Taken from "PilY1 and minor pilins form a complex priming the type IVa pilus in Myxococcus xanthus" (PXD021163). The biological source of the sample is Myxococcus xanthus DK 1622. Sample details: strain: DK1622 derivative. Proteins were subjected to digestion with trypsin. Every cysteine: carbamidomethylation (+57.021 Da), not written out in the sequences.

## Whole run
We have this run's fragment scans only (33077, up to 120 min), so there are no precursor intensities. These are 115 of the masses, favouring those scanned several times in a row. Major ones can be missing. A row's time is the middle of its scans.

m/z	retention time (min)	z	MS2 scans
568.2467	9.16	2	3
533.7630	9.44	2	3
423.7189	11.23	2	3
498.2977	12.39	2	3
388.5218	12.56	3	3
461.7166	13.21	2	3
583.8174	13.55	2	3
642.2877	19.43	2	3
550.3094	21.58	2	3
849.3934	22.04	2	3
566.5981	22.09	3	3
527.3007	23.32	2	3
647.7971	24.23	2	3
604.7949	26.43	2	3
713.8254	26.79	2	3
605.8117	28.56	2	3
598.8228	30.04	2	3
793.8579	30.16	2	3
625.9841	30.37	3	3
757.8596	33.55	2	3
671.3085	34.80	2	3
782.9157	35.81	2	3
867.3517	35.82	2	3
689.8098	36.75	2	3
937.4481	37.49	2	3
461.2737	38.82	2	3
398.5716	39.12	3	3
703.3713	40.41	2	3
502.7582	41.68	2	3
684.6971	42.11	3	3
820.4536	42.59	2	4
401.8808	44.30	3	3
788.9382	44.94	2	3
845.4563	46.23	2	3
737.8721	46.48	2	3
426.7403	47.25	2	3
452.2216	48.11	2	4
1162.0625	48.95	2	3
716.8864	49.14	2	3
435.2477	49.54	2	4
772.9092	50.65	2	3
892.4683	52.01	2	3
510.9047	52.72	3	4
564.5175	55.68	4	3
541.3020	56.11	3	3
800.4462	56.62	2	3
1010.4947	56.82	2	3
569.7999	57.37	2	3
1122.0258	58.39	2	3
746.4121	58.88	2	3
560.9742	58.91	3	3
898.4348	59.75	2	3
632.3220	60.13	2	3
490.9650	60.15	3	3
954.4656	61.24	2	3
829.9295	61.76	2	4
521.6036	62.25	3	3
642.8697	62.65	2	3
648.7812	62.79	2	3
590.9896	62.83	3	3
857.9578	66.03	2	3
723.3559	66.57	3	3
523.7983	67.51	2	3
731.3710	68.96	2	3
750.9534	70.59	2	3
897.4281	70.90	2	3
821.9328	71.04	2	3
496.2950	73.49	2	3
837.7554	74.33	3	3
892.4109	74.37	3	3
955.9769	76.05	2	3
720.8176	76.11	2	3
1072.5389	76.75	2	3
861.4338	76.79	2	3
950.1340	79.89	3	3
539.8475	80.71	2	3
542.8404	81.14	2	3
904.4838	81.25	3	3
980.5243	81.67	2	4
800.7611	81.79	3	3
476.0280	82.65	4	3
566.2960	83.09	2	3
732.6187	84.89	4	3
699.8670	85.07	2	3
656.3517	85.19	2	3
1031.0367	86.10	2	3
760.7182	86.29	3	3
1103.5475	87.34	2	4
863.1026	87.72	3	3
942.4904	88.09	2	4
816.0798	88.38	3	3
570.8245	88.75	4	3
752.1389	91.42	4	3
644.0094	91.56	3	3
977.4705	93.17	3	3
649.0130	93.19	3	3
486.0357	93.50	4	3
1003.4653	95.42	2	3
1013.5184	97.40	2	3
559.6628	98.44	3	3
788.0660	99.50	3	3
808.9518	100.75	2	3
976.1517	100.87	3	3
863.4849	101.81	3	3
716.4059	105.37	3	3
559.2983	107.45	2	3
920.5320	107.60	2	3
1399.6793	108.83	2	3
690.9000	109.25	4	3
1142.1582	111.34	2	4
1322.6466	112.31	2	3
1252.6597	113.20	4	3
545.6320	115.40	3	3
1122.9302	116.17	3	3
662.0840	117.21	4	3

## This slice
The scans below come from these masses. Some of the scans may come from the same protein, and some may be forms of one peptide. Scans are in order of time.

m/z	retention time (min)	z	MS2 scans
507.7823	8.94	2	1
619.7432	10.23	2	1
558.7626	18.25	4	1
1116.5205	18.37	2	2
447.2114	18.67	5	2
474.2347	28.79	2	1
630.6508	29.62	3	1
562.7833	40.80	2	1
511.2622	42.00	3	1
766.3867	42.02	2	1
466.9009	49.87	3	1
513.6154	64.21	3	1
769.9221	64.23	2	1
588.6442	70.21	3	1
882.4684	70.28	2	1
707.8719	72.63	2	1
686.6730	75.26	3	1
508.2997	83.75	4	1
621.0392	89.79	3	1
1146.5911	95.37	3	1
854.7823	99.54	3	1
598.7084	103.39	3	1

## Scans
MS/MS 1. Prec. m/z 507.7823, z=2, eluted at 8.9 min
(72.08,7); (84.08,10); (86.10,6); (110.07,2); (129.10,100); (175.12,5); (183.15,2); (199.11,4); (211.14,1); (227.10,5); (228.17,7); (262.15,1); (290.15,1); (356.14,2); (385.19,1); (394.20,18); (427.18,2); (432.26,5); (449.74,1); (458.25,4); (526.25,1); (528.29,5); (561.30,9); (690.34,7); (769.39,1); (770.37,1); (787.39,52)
Peak identities:
m/z 72.08: immonium V
m/z 84.08: immonium K-NH3
m/z 175.12: y1
m/z 199.11: internal PE-CO
m/z 211.14: b2-NH3
m/z 227.10: internal PE
m/z 228.17: b2
m/z 262.15: y2
m/z 356.14: internal PEE
m/z 385.19: y7-H2O++
m/z 394.20: y7++
m/z 427.18: internal PEEA
m/z 432.26: y4
m/z 449.74: y8-NH3++
m/z 458.25: y8++
m/z 526.25: internal PEEAV
m/z 561.30: y5
m/z 690.34: y6
m/z 769.39: y7-H2O
m/z 770.37: y7-NH3
m/z 787.39: y7
Interpretation: VKPEEAVSR, confident

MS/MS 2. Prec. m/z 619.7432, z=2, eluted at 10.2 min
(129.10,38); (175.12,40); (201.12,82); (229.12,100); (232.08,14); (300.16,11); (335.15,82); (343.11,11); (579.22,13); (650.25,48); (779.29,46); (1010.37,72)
Peak identities:
m/z 175.12: y1
m/z 201.12: a2
m/z 229.12: b2
m/z 232.08: internal AC
m/z 300.16: b3
m/z 335.15: y2
m/z 579.22: y4
m/z 650.25: y5
m/z 779.29: y6
m/z 1010.37: y8
Interpretation: VEACEAEDCR, confident

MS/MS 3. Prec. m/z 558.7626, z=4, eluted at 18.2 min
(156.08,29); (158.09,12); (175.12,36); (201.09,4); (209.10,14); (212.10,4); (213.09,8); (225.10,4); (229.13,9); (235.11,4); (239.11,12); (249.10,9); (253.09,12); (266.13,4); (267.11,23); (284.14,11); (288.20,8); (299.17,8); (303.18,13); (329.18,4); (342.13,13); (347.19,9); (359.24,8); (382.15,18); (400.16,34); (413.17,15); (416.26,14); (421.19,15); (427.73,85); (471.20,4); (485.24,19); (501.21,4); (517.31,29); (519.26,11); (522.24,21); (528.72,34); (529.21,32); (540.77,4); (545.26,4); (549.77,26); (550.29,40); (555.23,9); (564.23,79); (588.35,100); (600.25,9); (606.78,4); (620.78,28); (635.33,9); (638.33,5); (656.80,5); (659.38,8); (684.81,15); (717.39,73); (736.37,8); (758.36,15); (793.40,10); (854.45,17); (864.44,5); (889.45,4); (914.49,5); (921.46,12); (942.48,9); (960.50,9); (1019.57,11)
Peak identities:
m/z 156.08: y1
m/z 209.10: b2
m/z 266.13: y3-H2O
m/z 284.14: y3
m/z 421.19: y4
m/z 471.20: b9++
m/z 522.24: y5
m/z 528.72: b10++
m/z 545.26: b5
m/z 555.23: b11-H2O++
m/z 564.23: b11++
m/z 620.78: b12++
m/z 635.33: y6
m/z 684.81: b14++
m/z 736.37: y7
m/z 793.40: y8
m/z 864.44: y9
m/z 921.46: y10
Interpretation: HAAHQHGSDDALAGAGTLTHGAH, confident

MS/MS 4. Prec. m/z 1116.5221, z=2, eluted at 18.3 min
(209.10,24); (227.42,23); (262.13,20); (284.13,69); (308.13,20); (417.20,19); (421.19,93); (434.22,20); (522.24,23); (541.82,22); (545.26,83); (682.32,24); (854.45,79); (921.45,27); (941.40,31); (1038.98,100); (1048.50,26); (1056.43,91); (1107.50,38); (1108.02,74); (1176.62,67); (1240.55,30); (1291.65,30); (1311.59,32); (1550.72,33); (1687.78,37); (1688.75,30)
Same neutral mass as scan 3, in a different charge state and at about the same time. The peaks in common include scan 3's b2, b5, y3, y4, y5 and y10.
Peak identities:
m/z 209.10: b2
m/z 262.13: b3-H2O
m/z 284.13: y3
m/z 417.20: b4
m/z 421.19: y4
m/z 522.24: y5
m/z 545.26: b5
m/z 682.32: b6
m/z 921.45: y10
m/z 941.40: b9
m/z 1038.98: b22++
m/z 1056.43: b10
m/z 1107.50: prec-H2O++
m/z 1108.02: prec-NH3++
m/z 1176.62: y13
m/z 1240.55: b12
m/z 1291.65: y14
m/z 1311.59: b13
m/z 1550.72: y17
m/z 1687.78: y18
Interpretation: HAAHQHGSDDALAGAGTLTHGAH, confident

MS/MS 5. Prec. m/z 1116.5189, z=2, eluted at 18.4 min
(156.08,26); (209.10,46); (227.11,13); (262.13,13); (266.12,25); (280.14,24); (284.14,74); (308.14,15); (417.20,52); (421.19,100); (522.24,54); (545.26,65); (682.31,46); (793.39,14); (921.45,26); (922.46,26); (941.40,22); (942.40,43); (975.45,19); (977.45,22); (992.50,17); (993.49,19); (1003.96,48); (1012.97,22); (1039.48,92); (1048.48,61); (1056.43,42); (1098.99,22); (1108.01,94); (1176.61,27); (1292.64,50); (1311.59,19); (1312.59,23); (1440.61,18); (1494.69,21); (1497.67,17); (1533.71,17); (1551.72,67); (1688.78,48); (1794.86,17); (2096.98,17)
The same neutral mass as scan 3, at another charge and at about the same time. The peaks in common include scan 3's b2, b5, y1, y3, y4, y5, y8 and y10.
Peak identities:
m/z 156.08: y1
m/z 209.10: b2
m/z 227.11: y2
m/z 262.13: b3-H2O
m/z 266.12: y3-H2O
m/z 280.14: b3
m/z 284.14: y3
m/z 417.20: b4
m/z 421.19: y4
m/z 522.24: y5
m/z 545.26: b5
m/z 682.31: b6
m/z 793.39: y8
m/z 921.45: y10
m/z 922.46: y10 iso1
m/z 941.40: b9
m/z 992.50: y11
m/z 1003.96: y21-NH3++
m/z 1039.48: y22-NH3++
m/z 1056.43: b10
m/z 1108.01: prec-NH3++
m/z 1176.61: y13
m/z 1311.59: b13
m/z 1312.59: b13 iso1
Interpretation: HAAHQHGSDDALAGAGTLTHGAH, confident

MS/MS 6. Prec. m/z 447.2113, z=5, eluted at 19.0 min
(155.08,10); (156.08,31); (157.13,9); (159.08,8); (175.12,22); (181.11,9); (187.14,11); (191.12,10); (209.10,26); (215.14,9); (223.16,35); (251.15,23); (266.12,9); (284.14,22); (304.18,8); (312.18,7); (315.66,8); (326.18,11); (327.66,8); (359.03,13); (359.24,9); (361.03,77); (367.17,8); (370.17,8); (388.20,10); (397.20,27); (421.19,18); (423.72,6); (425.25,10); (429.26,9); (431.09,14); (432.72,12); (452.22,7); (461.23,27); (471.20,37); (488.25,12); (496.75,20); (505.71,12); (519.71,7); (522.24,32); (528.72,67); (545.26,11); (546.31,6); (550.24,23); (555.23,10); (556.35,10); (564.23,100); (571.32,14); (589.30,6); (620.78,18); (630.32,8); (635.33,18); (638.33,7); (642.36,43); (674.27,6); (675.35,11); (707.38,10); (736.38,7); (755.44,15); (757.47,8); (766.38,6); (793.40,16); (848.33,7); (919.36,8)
The same neutral mass as scan 3, in a different charge state. Recurring here: scan 3's b12++, y1, y3, y4, y5, y6, y7 and y8.
Peak identities:
m/z 156.08: y1
m/z 159.08: internal GT
m/z 181.11: a2
m/z 187.14: internal TL-CO
m/z 209.10: b2
m/z 215.14: internal TL
m/z 266.12: y3-H2O
m/z 284.14: y3
m/z 367.17: internal THGA
m/z 370.17: b7++
m/z 388.20: y8-H2O++
m/z 397.20: y8++
m/z 421.19: y4
m/z 423.72: y9-H2O++
m/z 432.72: y9++
m/z 461.23: y10++
m/z 471.20: b9++
m/z 496.75: y11++
m/z 519.71: b10-H2O++
m/z 522.24: y5
m/z 528.72: b10++
m/z 545.26: b5
m/z 555.23: b11-H2O++
m/z 564.23: b11++
m/z 620.78: b12++
m/z 635.33: y6
m/z 736.38: y7
m/z 793.40: y8
Interpretation: HAAHQHGSDDALAGAGTLTHGAH, confident
Apparently also in the isolation window: HIAPDLAR [z=2] - y1 175.12, b2 251.15, y3 359.24, y5 571.32, y6 642.36, y7 755.44

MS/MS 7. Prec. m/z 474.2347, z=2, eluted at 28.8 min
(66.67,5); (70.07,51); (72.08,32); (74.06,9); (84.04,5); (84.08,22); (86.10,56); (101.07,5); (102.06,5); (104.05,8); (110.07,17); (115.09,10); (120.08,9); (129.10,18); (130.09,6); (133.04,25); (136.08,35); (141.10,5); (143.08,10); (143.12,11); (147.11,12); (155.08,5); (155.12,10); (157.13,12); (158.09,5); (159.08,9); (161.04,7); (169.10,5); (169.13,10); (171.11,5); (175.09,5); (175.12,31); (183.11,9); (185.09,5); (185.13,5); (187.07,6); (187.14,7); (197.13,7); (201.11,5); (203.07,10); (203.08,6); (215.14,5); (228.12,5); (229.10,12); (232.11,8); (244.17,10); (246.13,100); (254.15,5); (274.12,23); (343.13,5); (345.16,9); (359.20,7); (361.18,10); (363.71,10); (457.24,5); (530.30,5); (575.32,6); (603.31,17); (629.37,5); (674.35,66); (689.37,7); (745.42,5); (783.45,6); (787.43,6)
Peak identities:
m/z 84.04: immonium E-H2O
m/z 86.10: immonium L/I
m/z 102.06: immonium E
m/z 133.04: a1
m/z 143.12: internal LG-CO
m/z 157.13: internal LA-CO
m/z 158.09: y1-NH3
m/z 159.08: internal GE-CO
m/z 171.11: internal LG
m/z 175.12: y1
m/z 185.13: internal LA
m/z 187.07: internal GE
m/z 246.13: a2
m/z 274.12: b2
m/z 345.16: b3
m/z 361.18: y3
m/z 457.24: y4-NH3
m/z 603.31: y5
m/z 674.35: y6
m/z 787.43: y7
Interpretation: CLAELGER, confident

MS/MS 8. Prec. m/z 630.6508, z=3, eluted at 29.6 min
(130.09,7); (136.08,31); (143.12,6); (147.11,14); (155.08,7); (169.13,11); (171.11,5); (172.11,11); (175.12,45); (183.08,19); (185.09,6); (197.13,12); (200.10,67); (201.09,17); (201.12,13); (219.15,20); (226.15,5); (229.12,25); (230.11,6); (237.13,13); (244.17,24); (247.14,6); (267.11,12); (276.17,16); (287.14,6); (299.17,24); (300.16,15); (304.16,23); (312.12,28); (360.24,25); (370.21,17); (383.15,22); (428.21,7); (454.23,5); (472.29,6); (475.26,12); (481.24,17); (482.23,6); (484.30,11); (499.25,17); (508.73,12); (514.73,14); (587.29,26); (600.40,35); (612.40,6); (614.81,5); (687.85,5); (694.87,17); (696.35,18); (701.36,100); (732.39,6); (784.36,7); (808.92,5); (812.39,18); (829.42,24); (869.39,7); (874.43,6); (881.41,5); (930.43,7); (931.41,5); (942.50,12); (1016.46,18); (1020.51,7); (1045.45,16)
Peak identities:
m/z 136.08: immonium Y
m/z 143.12: internal AV-CO
m/z 171.11: internal AV
m/z 172.11: a2
m/z 175.12: y1
m/z 183.08: b2-NH3
m/z 200.10: b2
m/z 201.09: internal AE
m/z 230.11: internal TQ
m/z 287.14: internal GTQ
m/z 300.16: internal EAV
m/z 312.12: b3-NH3
m/z 360.24: y3
m/z 383.15: b4-NH3
m/z 475.26: y4
m/z 481.24: b5-H2O
m/z 482.23: b5-NH3
m/z 499.25: b5
m/z 614.81: y11++
m/z 696.35: y12++
m/z 701.36: y6
m/z 812.39: y7-NH3
m/z 829.42: y7
m/z 930.43: b9-H2O
m/z 931.41: b9-NH3
m/z 942.50: y8
Interpretation: QAEAVYGTQLQPEDGKR, confident

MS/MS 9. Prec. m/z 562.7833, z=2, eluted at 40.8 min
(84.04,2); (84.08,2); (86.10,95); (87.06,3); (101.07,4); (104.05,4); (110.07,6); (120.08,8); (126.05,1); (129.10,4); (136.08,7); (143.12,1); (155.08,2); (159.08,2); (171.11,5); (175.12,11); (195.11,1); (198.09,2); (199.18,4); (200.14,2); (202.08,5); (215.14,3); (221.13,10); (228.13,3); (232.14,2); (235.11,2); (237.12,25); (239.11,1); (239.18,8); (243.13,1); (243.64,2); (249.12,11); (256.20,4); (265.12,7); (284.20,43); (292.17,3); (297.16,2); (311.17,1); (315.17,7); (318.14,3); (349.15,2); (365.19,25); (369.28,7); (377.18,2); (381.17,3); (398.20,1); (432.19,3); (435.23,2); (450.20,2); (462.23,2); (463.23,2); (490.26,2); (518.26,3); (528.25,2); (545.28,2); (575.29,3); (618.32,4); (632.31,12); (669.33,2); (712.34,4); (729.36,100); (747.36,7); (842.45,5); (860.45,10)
Peak identities:
m/z 84.04: immonium E-H2O
m/z 86.10: immonium L/I
m/z 101.07: immonium Q
m/z 136.08: immonium Y
m/z 175.12: y1
m/z 215.14: internal LE-CO
m/z 237.12: a2
m/z 243.13: internal LE
m/z 265.12: b2
m/z 377.18: y3
m/z 490.26: y4
m/z 618.32: y5
m/z 747.36: y6
m/z 860.45: y7
Interpretation: TYLEQLSDR, confident

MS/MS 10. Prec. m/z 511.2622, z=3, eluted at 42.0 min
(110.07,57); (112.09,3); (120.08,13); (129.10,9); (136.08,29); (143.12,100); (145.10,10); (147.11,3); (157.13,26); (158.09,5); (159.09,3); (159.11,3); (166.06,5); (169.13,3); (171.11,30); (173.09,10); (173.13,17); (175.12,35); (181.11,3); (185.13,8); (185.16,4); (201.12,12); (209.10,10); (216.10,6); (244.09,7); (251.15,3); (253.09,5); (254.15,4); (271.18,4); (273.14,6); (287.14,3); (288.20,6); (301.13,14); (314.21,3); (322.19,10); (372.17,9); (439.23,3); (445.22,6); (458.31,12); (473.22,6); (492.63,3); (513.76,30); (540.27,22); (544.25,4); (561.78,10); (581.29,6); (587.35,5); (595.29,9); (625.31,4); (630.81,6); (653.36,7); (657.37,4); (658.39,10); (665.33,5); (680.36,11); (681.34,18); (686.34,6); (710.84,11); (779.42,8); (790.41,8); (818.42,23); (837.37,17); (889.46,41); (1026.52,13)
Peak identities:
m/z 110.07: immonium H
m/z 112.09: immonium R-NH3
m/z 136.08: immonium Y
m/z 143.12: a2
m/z 145.10: internal TA-CO
m/z 158.09: y1-NH3
m/z 171.11: b2
m/z 173.09: internal TA
m/z 173.13: internal VT-CO
m/z 175.12: y1
m/z 181.11: internal HA-CO
m/z 201.12: internal VT
m/z 209.10: internal HA
m/z 254.15: b3-H2O
m/z 271.18: y2-NH3
m/z 273.14: internal YH-CO
m/z 288.20: y2
m/z 301.13: internal YH
m/z 372.17: internal AYH
m/z 458.31: y4
m/z 473.22: b9++
m/z 513.76: y9++
m/z 587.35: y5
m/z 595.29: y10++
m/z 625.31: b6-H2O
m/z 630.81: y11++
m/z 658.39: y6
m/z 681.34: y12++
m/z 818.42: y7
m/z 889.46: y8
m/z 1026.52: y9
Interpretation: AVTAYHACAEGLLR, confident

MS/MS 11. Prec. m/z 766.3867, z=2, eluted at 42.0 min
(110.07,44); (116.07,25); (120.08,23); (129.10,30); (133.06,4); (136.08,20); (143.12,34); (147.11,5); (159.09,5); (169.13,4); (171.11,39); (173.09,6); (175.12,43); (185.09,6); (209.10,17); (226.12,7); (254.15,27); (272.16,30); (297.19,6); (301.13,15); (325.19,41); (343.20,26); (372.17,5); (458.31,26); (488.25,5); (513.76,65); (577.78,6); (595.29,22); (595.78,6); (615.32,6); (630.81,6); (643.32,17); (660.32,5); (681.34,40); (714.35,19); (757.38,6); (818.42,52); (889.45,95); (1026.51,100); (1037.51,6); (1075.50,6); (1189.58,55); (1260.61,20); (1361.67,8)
Same neutral mass as scan 10, at another charge and at about the same time. The peaks in common include scan 10's y4, y7, y8, y9, y9++, y10++, y11++ and y12++.
Peak identities:
m/z 110.07: immonium H
m/z 136.08: immonium Y
m/z 143.12: a2
m/z 171.11: b2
m/z 173.09: internal TA
m/z 175.12: y1
m/z 209.10: internal HA
m/z 254.15: b3-H2O
m/z 272.16: b3
m/z 301.13: internal YH
m/z 325.19: b4-H2O
m/z 343.20: b4
m/z 372.17: internal AYH
m/z 458.31: y4
m/z 488.25: b5-H2O
m/z 513.76: y9++
m/z 595.29: y10++
m/z 615.32: a6
m/z 630.81: y11++
m/z 643.32: b6
m/z 681.34: y12++
m/z 714.35: b7
m/z 757.38: prec-H2O++
m/z 818.42: y7
m/z 889.45: y8
m/z 1026.51: y9
m/z 1189.58: y10
m/z 1260.61: y11
m/z 1361.67: y12
Interpretation: AVTAYHACAEGLLR, confident

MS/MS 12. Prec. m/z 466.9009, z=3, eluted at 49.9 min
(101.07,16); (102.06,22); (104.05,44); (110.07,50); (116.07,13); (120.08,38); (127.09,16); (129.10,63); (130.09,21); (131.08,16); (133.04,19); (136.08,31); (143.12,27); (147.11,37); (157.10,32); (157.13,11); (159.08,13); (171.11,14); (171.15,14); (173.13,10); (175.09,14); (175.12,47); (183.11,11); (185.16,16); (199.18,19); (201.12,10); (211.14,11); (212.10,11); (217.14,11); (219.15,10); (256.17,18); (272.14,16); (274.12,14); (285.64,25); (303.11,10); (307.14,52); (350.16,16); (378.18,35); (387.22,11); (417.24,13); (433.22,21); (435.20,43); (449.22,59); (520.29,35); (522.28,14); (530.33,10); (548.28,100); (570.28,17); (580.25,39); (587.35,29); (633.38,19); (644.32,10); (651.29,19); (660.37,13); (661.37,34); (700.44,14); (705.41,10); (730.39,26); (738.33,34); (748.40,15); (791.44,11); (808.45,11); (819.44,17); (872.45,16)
Peak identities:
m/z 104.05: immonium M
m/z 129.10: y1-H2O
m/z 130.09: y1-NH3
m/z 131.08: internal SA-CO
m/z 133.04: immonium C(cam)
m/z 136.08: immonium Y
m/z 147.11: y1
m/z 159.08: internal SA
m/z 173.13: internal LS-CO
m/z 183.11: internal LS-H2O
m/z 201.12: internal LS
m/z 272.14: b2
m/z 274.12: internal AMA
m/z 303.11: internal AAC
m/z 307.14: y2
m/z 378.18: y3
m/z 435.20: b3
m/z 449.22: y4
m/z 520.29: a4
m/z 548.28: b4
m/z 580.25: y5
m/z 633.38: a5
m/z 651.29: y6
m/z 661.37: b5
m/z 730.39: b6-H2O
m/z 738.33: y7
m/z 748.40: b6
m/z 791.44: a7
m/z 819.44: b7
Interpretation: RDYLLSAMAACK, confident
Apparently also in the isolation window: RFEHELGELLR [z=3] - y1 175.12, b3 433.22, y4 530.33, b4 570.28, y5 587.35, y6 700.44

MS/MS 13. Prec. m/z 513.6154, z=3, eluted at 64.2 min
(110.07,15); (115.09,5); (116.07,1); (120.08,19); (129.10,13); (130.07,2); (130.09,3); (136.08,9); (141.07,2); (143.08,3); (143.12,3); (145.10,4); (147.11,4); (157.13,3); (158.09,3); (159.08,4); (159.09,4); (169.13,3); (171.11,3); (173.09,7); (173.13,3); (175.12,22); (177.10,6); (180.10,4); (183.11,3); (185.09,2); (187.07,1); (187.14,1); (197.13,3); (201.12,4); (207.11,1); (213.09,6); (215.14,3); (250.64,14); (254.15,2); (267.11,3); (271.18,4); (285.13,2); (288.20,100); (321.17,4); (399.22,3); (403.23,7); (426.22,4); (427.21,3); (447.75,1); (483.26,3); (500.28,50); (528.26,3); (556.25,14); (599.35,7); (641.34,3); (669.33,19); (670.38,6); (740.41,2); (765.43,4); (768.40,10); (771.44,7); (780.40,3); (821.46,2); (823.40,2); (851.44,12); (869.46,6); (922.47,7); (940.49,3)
Peak identities:
m/z 110.07: immonium H
m/z 115.09: a2
m/z 120.08: immonium F
m/z 143.08: b2
m/z 143.12: internal AV-CO
m/z 145.10: internal TA-CO
m/z 158.09: y1-NH3
m/z 169.13: internal VP-CO
m/z 171.11: internal AV
m/z 173.09: internal TA
m/z 173.13: internal VT-CO
m/z 175.12: y1
m/z 183.11: internal VT-H2O
m/z 185.09: internal PD-CO
m/z 197.13: internal VP
m/z 201.12: internal VT
m/z 213.09: internal PD
m/z 250.64: y4++
m/z 271.18: y2-NH3
m/z 285.13: internal FH
m/z 288.20: y2
m/z 399.22: a4
m/z 403.23: y3
m/z 426.22: b8-H2O++
m/z 427.21: b4
m/z 483.26: y4-NH3
m/z 500.28: y4
m/z 556.25: b5
m/z 599.35: y5
m/z 641.34: a6
m/z 669.33: b6
m/z 740.41: a7
m/z 768.40: b7
m/z 771.44: y7
m/z 851.44: b8-H2O
m/z 869.46: b8
m/z 922.47: b9-H2O
m/z 940.49: b9
Interpretation: AAFHELVTAVPDIR, confident

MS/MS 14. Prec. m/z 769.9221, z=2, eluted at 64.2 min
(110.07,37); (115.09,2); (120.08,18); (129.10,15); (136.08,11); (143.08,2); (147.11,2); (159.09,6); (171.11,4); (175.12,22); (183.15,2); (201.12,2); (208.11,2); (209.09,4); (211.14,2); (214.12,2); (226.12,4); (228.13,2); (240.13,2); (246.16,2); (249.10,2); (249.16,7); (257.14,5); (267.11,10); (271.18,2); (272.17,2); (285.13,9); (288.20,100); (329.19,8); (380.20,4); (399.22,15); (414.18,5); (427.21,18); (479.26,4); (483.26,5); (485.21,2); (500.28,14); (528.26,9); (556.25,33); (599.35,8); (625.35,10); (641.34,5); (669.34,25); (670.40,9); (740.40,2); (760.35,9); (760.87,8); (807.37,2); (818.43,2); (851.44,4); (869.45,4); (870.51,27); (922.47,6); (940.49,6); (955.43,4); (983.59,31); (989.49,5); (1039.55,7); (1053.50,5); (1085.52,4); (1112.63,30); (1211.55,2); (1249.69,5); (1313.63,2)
The same neutral mass as scan 13, at another charge and at about the same time. Recurring here: that scan's b5, b6, b8, b9, y1, y2, y4 and y5.
Peak identities:
m/z 110.07: immonium H
m/z 115.09: a2
m/z 120.08: immonium F
m/z 143.08: b2
m/z 171.11: internal AV
m/z 175.12: y1
m/z 201.12: internal VT
m/z 249.10: internal HE-H2O
m/z 257.14: internal FH-CO
m/z 267.11: internal HE
m/z 271.18: y2-NH3
m/z 285.13: internal FH
m/z 288.20: y2
m/z 380.20: internal HEL
m/z 399.22: a4
m/z 414.18: internal FHE
m/z 427.21: b4
m/z 479.26: internal HELV
m/z 483.26: y4-NH3
m/z 485.21: internal AFHE
m/z 500.28: y4
m/z 528.26: a5
m/z 556.25: b5
m/z 599.35: y5
m/z 625.35: y11++
m/z 641.34: a6
m/z 669.34: b6
m/z 670.40: y6
m/z 851.44: b8-H2O
m/z 869.45: b8
m/z 870.51: y8
m/z 922.47: b9-H2O
m/z 940.49: b9
m/z 983.59: y9
m/z 1039.55: b10
m/z 1112.63: y10
m/z 1249.69: y11
Interpretation: AAFHELVTAVPDIR, confident

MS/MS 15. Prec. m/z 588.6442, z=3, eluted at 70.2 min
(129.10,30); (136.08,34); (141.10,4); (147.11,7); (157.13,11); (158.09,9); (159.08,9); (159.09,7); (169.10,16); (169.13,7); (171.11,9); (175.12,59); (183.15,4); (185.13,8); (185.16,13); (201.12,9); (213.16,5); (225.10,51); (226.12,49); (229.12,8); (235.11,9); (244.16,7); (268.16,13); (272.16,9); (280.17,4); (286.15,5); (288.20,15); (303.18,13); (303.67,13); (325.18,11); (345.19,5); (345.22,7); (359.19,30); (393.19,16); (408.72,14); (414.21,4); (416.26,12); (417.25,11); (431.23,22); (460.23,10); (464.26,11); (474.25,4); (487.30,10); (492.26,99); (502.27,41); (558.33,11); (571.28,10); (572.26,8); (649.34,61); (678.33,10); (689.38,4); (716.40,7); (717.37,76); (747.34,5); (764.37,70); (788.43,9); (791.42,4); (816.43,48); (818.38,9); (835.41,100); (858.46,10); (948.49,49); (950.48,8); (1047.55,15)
Peak identities:
m/z 141.10: internal PA-CO
m/z 157.13: internal LA-CO
m/z 158.09: y1-NH3
m/z 169.10: internal PA
m/z 171.11: internal AV
m/z 175.12: y1
m/z 185.13: internal LA
m/z 185.16: internal VL-CO
m/z 213.16: internal VL
m/z 225.10: b2
m/z 226.12: internal PQ
m/z 268.16: internal PAV
m/z 286.15: y2-NH3
m/z 303.18: y2
m/z 325.18: internal VPQ
m/z 359.19: b7++
m/z 393.19: b4
m/z 408.72: b8++
m/z 414.21: y3-NH3
m/z 431.23: y3
m/z 464.26: a5
m/z 474.25: b5-H2O
m/z 492.26: b5
m/z 502.27: y4
m/z 649.34: y5
m/z 689.38: a7
m/z 717.37: b7
m/z 747.34: y6-NH3
m/z 764.37: y6
m/z 816.43: b8
m/z 818.38: y7-NH3
m/z 835.41: y7
m/z 948.49: y8
m/z 1047.55: y9
Interpretation: SHPAVPQVLADFAQQR, confident

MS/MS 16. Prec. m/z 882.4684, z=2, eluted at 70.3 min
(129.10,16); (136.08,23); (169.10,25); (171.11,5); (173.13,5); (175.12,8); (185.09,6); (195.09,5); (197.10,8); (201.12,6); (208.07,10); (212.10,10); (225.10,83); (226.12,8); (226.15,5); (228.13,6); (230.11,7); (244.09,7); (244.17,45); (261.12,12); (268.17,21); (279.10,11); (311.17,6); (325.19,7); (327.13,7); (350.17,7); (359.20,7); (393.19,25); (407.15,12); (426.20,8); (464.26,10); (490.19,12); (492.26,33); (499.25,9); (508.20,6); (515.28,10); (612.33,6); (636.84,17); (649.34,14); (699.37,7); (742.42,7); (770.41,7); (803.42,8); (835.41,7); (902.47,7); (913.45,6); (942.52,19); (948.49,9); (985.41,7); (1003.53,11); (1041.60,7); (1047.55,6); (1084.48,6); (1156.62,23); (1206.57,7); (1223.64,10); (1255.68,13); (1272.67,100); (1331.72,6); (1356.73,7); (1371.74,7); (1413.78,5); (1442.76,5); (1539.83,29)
The same neutral mass as scan 15, at another charge and at about the same time. Recurring here: scan 15's b2, b4, b5, y1, y5, y7, y8 and y9.
Peak identities:
m/z 169.10: internal PA
m/z 171.11: internal AV
m/z 175.12: y1
m/z 197.10: a2
m/z 225.10: b2
m/z 226.12: internal PQ
m/z 228.13: internal QV
m/z 268.17: internal PAV
m/z 325.19: internal VPQ
m/z 393.19: b4
m/z 464.26: a5
m/z 492.26: b5
m/z 515.28: y9-H2O++
m/z 636.84: y11++
m/z 649.34: y5
m/z 770.41: y14++
m/z 835.41: y7
m/z 948.49: y8
m/z 1047.55: y9
m/z 1272.67: y11
m/z 1371.74: y12
m/z 1442.76: y13
m/z 1539.83: y14
Interpretation: SHPAVPQVLADFAQQR, probable

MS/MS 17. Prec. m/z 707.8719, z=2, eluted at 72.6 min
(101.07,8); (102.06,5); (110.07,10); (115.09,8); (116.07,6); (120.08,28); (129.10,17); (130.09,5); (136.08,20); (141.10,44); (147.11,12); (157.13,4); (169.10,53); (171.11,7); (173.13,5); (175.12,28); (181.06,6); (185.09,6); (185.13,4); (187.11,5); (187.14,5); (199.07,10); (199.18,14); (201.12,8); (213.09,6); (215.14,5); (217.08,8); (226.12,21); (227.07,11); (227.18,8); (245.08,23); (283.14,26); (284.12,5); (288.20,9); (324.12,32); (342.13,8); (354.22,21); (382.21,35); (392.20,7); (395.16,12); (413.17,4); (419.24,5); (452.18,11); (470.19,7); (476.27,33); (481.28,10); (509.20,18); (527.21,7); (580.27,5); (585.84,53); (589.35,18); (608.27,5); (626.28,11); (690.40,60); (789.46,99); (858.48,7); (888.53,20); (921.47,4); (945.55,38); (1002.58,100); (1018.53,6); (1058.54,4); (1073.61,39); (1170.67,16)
Peak identities:
m/z 102.06: a1
m/z 141.10: internal PA-CO
m/z 169.10: internal PA
m/z 171.11: internal LG
m/z 173.13: internal VT-CO
m/z 175.12: y1
m/z 185.09: internal DP-CO
m/z 187.14: internal TL-CO
m/z 201.12: internal VT
m/z 213.09: internal DP
m/z 215.14: internal TL
m/z 217.08: a2
m/z 226.12: internal PAG
m/z 227.07: b2-H2O
m/z 245.08: b2
m/z 283.14: internal PAGG
m/z 284.12: internal DPA
m/z 288.20: y2
m/z 324.12: b3-H2O
m/z 342.13: b3
m/z 382.21: internal PAGGV
m/z 395.16: b4-H2O
m/z 413.17: b4
m/z 419.24: y3
m/z 452.18: b5-H2O
m/z 470.19: b5
m/z 476.27: y4
m/z 481.28: internal PAGGVV
m/z 509.20: b6-H2O
m/z 527.21: b6
m/z 585.84: y12++
m/z 589.35: y5
m/z 608.27: b7-H2O
m/z 626.28: b7
m/z 690.40: y6
m/z 789.46: y7
m/z 888.53: y8
m/z 921.47: b10-H2O
m/z 945.55: y9
m/z 1002.58: y10
m/z 1073.61: y11
m/z 1170.67: y12
Interpretation: EDPAGGVVTLGMLR, confident

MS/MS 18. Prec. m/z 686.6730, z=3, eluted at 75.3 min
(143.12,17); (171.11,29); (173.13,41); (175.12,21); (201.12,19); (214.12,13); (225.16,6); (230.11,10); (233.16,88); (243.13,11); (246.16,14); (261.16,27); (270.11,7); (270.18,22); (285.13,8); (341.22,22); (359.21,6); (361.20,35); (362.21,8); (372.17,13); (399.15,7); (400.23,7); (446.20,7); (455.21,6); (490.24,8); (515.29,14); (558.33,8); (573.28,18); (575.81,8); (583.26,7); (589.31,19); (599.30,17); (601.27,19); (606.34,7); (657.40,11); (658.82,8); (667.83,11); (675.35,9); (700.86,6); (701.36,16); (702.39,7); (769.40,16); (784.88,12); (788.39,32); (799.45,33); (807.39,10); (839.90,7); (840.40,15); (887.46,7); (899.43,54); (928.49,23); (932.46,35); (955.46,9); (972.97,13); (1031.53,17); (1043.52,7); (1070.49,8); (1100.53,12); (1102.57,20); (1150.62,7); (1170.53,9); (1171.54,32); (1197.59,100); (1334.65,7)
Peak identities:
m/z 175.12: y1
m/z 230.11: internal TQ
m/z 233.16: a2
m/z 261.16: b2
m/z 270.11: internal PGD
m/z 285.13: internal FH
m/z 361.20: y2
m/z 362.21: b3
m/z 372.17: internal SFH
m/z 399.15: internal PGDE
m/z 400.23: y6++
m/z 490.24: y3
m/z 589.31: y4
m/z 599.30: y10++
m/z 658.82: y11-H2O++
m/z 667.83: y11++
m/z 702.39: y5
m/z 799.45: y6
m/z 839.90: y14-H2O++
m/z 899.43: y15++
m/z 928.49: y7
m/z 972.97: y16++
m/z 1043.52: y8
m/z 1100.53: y9
m/z 1197.59: y10
m/z 1334.65: y11
Interpretation: LFTQSFHPGDEPIVEWR, confident
Apparently also in the isolation window: VPFTLVVGDNEVSGEGVSPR [z=3] - y3 359.21, y5 515.29, b5 558.33, b6 657.40, y7 701.36, y8 788.39, y9 887.46

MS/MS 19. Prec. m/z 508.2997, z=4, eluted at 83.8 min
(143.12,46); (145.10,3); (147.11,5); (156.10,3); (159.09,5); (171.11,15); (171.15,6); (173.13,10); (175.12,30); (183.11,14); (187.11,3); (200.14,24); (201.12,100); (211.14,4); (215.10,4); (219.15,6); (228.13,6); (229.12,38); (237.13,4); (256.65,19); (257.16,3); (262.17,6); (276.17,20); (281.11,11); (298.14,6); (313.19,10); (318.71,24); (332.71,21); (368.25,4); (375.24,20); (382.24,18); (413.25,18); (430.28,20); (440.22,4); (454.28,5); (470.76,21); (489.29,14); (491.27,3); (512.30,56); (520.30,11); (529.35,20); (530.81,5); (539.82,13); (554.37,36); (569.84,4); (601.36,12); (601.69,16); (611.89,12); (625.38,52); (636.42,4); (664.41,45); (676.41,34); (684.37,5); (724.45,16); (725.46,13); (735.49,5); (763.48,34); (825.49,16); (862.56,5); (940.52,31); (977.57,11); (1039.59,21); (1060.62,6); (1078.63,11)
Peak identities:
m/z 175.12: y1
m/z 187.11: internal VD-CO
m/z 201.12: a2
m/z 211.14: internal LP
m/z 215.10: internal VD
m/z 229.12: b2
m/z 237.13: internal HV
m/z 256.65: y4++
m/z 276.17: y2
m/z 313.19: y5++
m/z 375.24: y3
m/z 413.25: y7++
m/z 454.28: internal PSRL
m/z 470.76: y8++
m/z 512.30: y4
m/z 520.30: y9++
m/z 569.84: y10++
m/z 601.36: y16+++
m/z 601.69: y16+++ iso1
m/z 625.38: y5
m/z 664.41: internal PSRLPI
m/z 724.45: y6
m/z 825.49: y7
m/z 940.52: y8
m/z 1039.59: y9
Interpretation: VEPSRLPIVVDTVLHVTR, confident

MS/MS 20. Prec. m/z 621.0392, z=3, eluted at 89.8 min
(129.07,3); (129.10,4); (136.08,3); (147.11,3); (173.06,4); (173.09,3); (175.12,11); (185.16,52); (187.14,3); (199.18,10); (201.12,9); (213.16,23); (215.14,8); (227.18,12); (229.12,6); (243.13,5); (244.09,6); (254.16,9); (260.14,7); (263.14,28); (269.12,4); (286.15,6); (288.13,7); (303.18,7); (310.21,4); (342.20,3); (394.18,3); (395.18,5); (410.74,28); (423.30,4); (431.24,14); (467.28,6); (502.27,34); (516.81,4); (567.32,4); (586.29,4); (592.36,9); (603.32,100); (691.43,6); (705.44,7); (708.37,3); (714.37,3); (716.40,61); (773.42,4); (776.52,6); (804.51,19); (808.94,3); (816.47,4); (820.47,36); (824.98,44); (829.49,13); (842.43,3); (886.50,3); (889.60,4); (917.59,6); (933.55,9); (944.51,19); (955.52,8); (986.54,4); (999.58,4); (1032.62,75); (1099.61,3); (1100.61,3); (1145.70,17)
Peak identities:
m/z 129.07: internal GA
m/z 173.09: internal TA
m/z 175.12: y1
m/z 185.16: a2
m/z 187.14: internal IT-CO
m/z 199.18: internal LL-CO
m/z 201.12: internal LD-CO
m/z 213.16: b2
m/z 215.14: internal IT
m/z 227.18: internal LL
m/z 229.12: internal LD
m/z 254.16: internal PR
m/z 286.15: y2-NH3
m/z 303.18: y2
m/z 310.21: b3
m/z 342.20: internal LLD
m/z 431.24: y3
m/z 502.27: y4
m/z 516.81: b10++
m/z 567.32: internal PGALLD
m/z 586.29: y5-NH3
m/z 592.36: internal PRPGAL
m/z 603.32: y5
m/z 691.43: b7
m/z 716.40: y6
m/z 804.51: b8
m/z 816.47: y15-NH3++
m/z 824.98: y15++
m/z 829.49: y7
m/z 889.60: a9
m/z 917.59: b9
m/z 944.51: y8
m/z 1032.62: b10
m/z 1145.70: b11
Interpretation: VLPRPGALLDIITAQQR, confident

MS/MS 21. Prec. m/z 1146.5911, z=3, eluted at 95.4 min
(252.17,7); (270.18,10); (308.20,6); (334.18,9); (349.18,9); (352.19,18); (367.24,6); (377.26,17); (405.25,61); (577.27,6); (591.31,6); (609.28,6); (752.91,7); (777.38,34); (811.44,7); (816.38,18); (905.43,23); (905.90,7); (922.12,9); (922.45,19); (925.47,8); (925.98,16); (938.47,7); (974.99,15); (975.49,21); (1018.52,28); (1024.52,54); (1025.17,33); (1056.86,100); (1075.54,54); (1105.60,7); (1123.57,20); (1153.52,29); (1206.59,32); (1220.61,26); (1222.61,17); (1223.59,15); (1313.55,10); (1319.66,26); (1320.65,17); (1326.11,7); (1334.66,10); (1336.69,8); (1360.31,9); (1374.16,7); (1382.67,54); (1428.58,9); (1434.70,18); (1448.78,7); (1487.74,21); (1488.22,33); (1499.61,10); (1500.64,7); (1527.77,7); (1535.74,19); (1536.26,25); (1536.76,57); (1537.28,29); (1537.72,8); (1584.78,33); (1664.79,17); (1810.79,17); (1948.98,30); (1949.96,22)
Peak identities:
m/z 252.17: b3-H2O
m/z 270.18: b3
m/z 308.20: internal PPL
m/z 349.18: y3
m/z 367.24: b4
m/z 405.25: internal PPPL
m/z 591.31: y5
m/z 777.38: y7
m/z 905.43: y8
m/z 974.99: y18++
m/z 975.49: y18++ iso1
m/z 1018.52: y9
m/z 1056.86: y29+++
m/z 1075.54: y10
m/z 1206.59: y11
m/z 1319.66: y12
m/z 1374.16: y25-NH3++
m/z 1382.67: y25++
m/z 1434.70: y13
m/z 1487.74: y27++
m/z 1527.77: y28-NH3++
m/z 1535.74: y14
m/z 1536.26: y28++
m/z 1536.76: b29-NH3++
m/z 1584.78: y29++
m/z 1664.79: y15
m/z 1948.98: y18
Interpretation: AVVPPPLPPETLYDGKVETDLMGLQGEELSSR, confident

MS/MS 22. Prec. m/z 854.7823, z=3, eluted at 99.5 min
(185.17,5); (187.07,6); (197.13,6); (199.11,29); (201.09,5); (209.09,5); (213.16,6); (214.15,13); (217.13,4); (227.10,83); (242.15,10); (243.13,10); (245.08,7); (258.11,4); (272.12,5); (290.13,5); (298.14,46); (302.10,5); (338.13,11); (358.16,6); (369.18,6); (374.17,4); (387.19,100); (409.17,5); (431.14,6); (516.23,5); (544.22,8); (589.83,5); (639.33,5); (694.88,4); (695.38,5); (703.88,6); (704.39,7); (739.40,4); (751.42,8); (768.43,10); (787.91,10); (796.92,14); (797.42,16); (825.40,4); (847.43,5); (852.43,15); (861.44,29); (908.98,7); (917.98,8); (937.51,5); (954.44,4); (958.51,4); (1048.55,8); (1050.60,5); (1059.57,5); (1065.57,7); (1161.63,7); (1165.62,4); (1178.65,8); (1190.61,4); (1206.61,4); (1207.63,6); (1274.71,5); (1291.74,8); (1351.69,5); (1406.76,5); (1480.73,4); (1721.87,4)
Peak identities:
m/z 185.17: internal LV-CO
m/z 187.07: internal GE
m/z 199.11: internal EP-CO
m/z 201.09: internal EA
m/z 209.09: internal EP-H2O
m/z 213.16: internal LV
m/z 214.15: a2
m/z 227.10: internal EP
m/z 242.15: b2
m/z 243.13: internal EI
m/z 245.08: internal DE
m/z 258.11: internal GEA
m/z 272.12: y3-H2O
m/z 290.13: y3
m/z 298.14: internal PAE
m/z 302.10: internal DAD
m/z 358.16: internal DEL
m/z 369.18: y4-H2O
m/z 387.19: y4
m/z 431.14: internal DADE
m/z 516.23: y5
m/z 589.83: b11++
m/z 694.88: b13-H2O++
m/z 695.38: b13-H2O++ iso1
m/z 703.88: b13++
m/z 704.39: b13++ iso1
m/z 739.40: b14++
m/z 768.43: b7
m/z 787.91: b15-H2O++
m/z 796.92: b15++
m/z 797.42: b15++ iso1
m/z 852.43: b16-H2O++
m/z 861.44: b16++
m/z 908.98: b17-H2O++
m/z 917.98: b17++
m/z 958.51: b18-H2O++
m/z 1048.55: b10-NH3
m/z 1065.57: b10
m/z 1161.63: b11-NH3
m/z 1178.65: b11
m/z 1274.71: b12-NH3
m/z 1291.74: b12
m/z 1406.76: b13
m/z 1721.87: b16
Interpretation: QIGEALRPAEIIDADELVLEPEAA, confident

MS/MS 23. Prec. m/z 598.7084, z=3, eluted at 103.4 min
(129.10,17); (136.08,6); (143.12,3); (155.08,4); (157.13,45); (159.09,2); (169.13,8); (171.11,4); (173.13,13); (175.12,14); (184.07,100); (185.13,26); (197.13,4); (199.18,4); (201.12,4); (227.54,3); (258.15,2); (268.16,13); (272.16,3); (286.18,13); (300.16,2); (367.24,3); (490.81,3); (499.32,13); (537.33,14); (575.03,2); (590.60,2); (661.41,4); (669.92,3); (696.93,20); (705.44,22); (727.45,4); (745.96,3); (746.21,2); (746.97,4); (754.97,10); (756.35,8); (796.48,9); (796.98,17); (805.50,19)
Peak identities:
m/z 143.12: internal VA-CO
m/z 157.13: a2
m/z 171.11: internal VA
m/z 173.13: internal TV-CO
m/z 175.12: y1
m/z 185.13: b2
m/z 201.12: internal TV
m/z 268.16: b3-H2O
m/z 272.16: internal TVA
m/z 286.18: b3
m/z 367.24: b4-H2O
m/z 490.81: y9-NH3++
m/z 499.32: y9++
m/z 537.33: y15+++
m/z 575.03: y16+++
m/z 661.41: y12-NH3++
m/z 669.92: y12++
m/z 696.93: y13-NH3++
m/z 705.44: y13++
m/z 745.96: y14-H2O++
m/z 754.97: y14++
m/z 796.48: y15-H2O++
m/z 796.98: y15-NH3++
m/z 805.50: y15++
Interpretation: ALTVALLDRVAALVRGR, probable

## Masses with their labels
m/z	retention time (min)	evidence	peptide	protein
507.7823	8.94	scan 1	VKPEEAVSR	Cyclic nucleotide-binding domain protein (Q1D9D3)
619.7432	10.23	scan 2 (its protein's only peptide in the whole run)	VEACEAEDCR	Lipoprotein (Q1DER0) (rests on one peptide)
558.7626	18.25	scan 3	HAAHQHGSDDALAGAGTLTHGAH	Oxidoredutase membrane subunit, NrfD family (Q1CZF8)
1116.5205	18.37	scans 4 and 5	HAAHQHGSDDALAGAGTLTHGAH	Oxidoredutase membrane subunit, NrfD family (Q1CZF8)
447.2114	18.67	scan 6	HAAHQHGSDDALAGAGTLTHGAH	Oxidoredutase membrane subunit, NrfD family (Q1CZF8)
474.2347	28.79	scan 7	CLAELGER	Cyclic nucleotide-binding domain protein (Q1D9D3)
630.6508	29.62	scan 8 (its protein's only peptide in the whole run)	QAEAVYGTQLQPEDGKR	ARG and Rhodanese-Phosphatase-superfamily-associated domain-containing protein (Q1D798) (rests on one peptide)
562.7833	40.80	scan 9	TYLEQLSDR	Cyclic nucleotide-binding domain protein (Q1D9D3)
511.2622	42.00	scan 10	AVTAYHACAEGLLR	Cyclic nucleotide-binding domain protein (Q1D9D3)
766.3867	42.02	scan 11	AVTAYHACAEGLLR	Cyclic nucleotide-binding domain protein (Q1D9D3)
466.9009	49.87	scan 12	RDYLLSAMAACK	Cyclic nucleotide-binding domain protein (Q1D9D3)
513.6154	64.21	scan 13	AAFHELVTAVPDIR	Cyclic nucleotide-binding domain protein (Q1D9D3)
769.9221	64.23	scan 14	AAFHELVTAVPDIR	Cyclic nucleotide-binding domain protein (Q1D9D3)
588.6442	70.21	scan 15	SHPAVPQVLADFAQQR	Cyclic nucleotide-binding domain protein (Q1D9D3)
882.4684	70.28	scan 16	SHPAVPQVLADFAQQR	Cyclic nucleotide-binding domain protein (Q1D9D3)
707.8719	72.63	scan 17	EDPAGGVVTLGMLR	Cyclic nucleotide-binding domain protein (Q1D9D3)
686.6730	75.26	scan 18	LFTQSFHPGDEPIVEWR	Uracil phosphoribosyltransferase (Q1DG17)
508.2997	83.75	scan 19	VEPSRLPIVVDTVLHVTR	Uracil phosphoribosyltransferase (Q1DG17)
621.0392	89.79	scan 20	VLPRPGALLDIITAQQR	Uracil phosphoribosyltransferase (Q1DG17)
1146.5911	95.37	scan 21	AVVPPPLPPETLYDGKVETDLMGLQGEELSSR	Cyclic nucleotide-binding domain protein (Q1D9D3)
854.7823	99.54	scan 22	QIGEALRPAEIIDADELVLEPEAA	Cyclic nucleotide-binding domain protein (Q1D9D3)
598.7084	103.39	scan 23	ALTVALLDRVAALVRGR	Uracil phosphoribosyltransferase (Q1DG17)

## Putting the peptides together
- Scans 1, 7, 9, 10, 11, 12, 13, 14, 15, 16, 17, 21 and 22: 10 peptides of Cyclic nucleotide-binding domain protein (MXAN_2521, Q1D9D3). These scans cover residues 52-59, 62-87, 118-149, 194-202, 277-292, 353-366, 400-422 and 426-449 of its 449 residues.
- Scans 18, 19, 20 and 23: 4 peptides of Uracil phosphoribosyltransferase (MXAN_0123, Q1DG17). These scans cover residues 45-62, 204-220 and 324-357 of its 403 residues.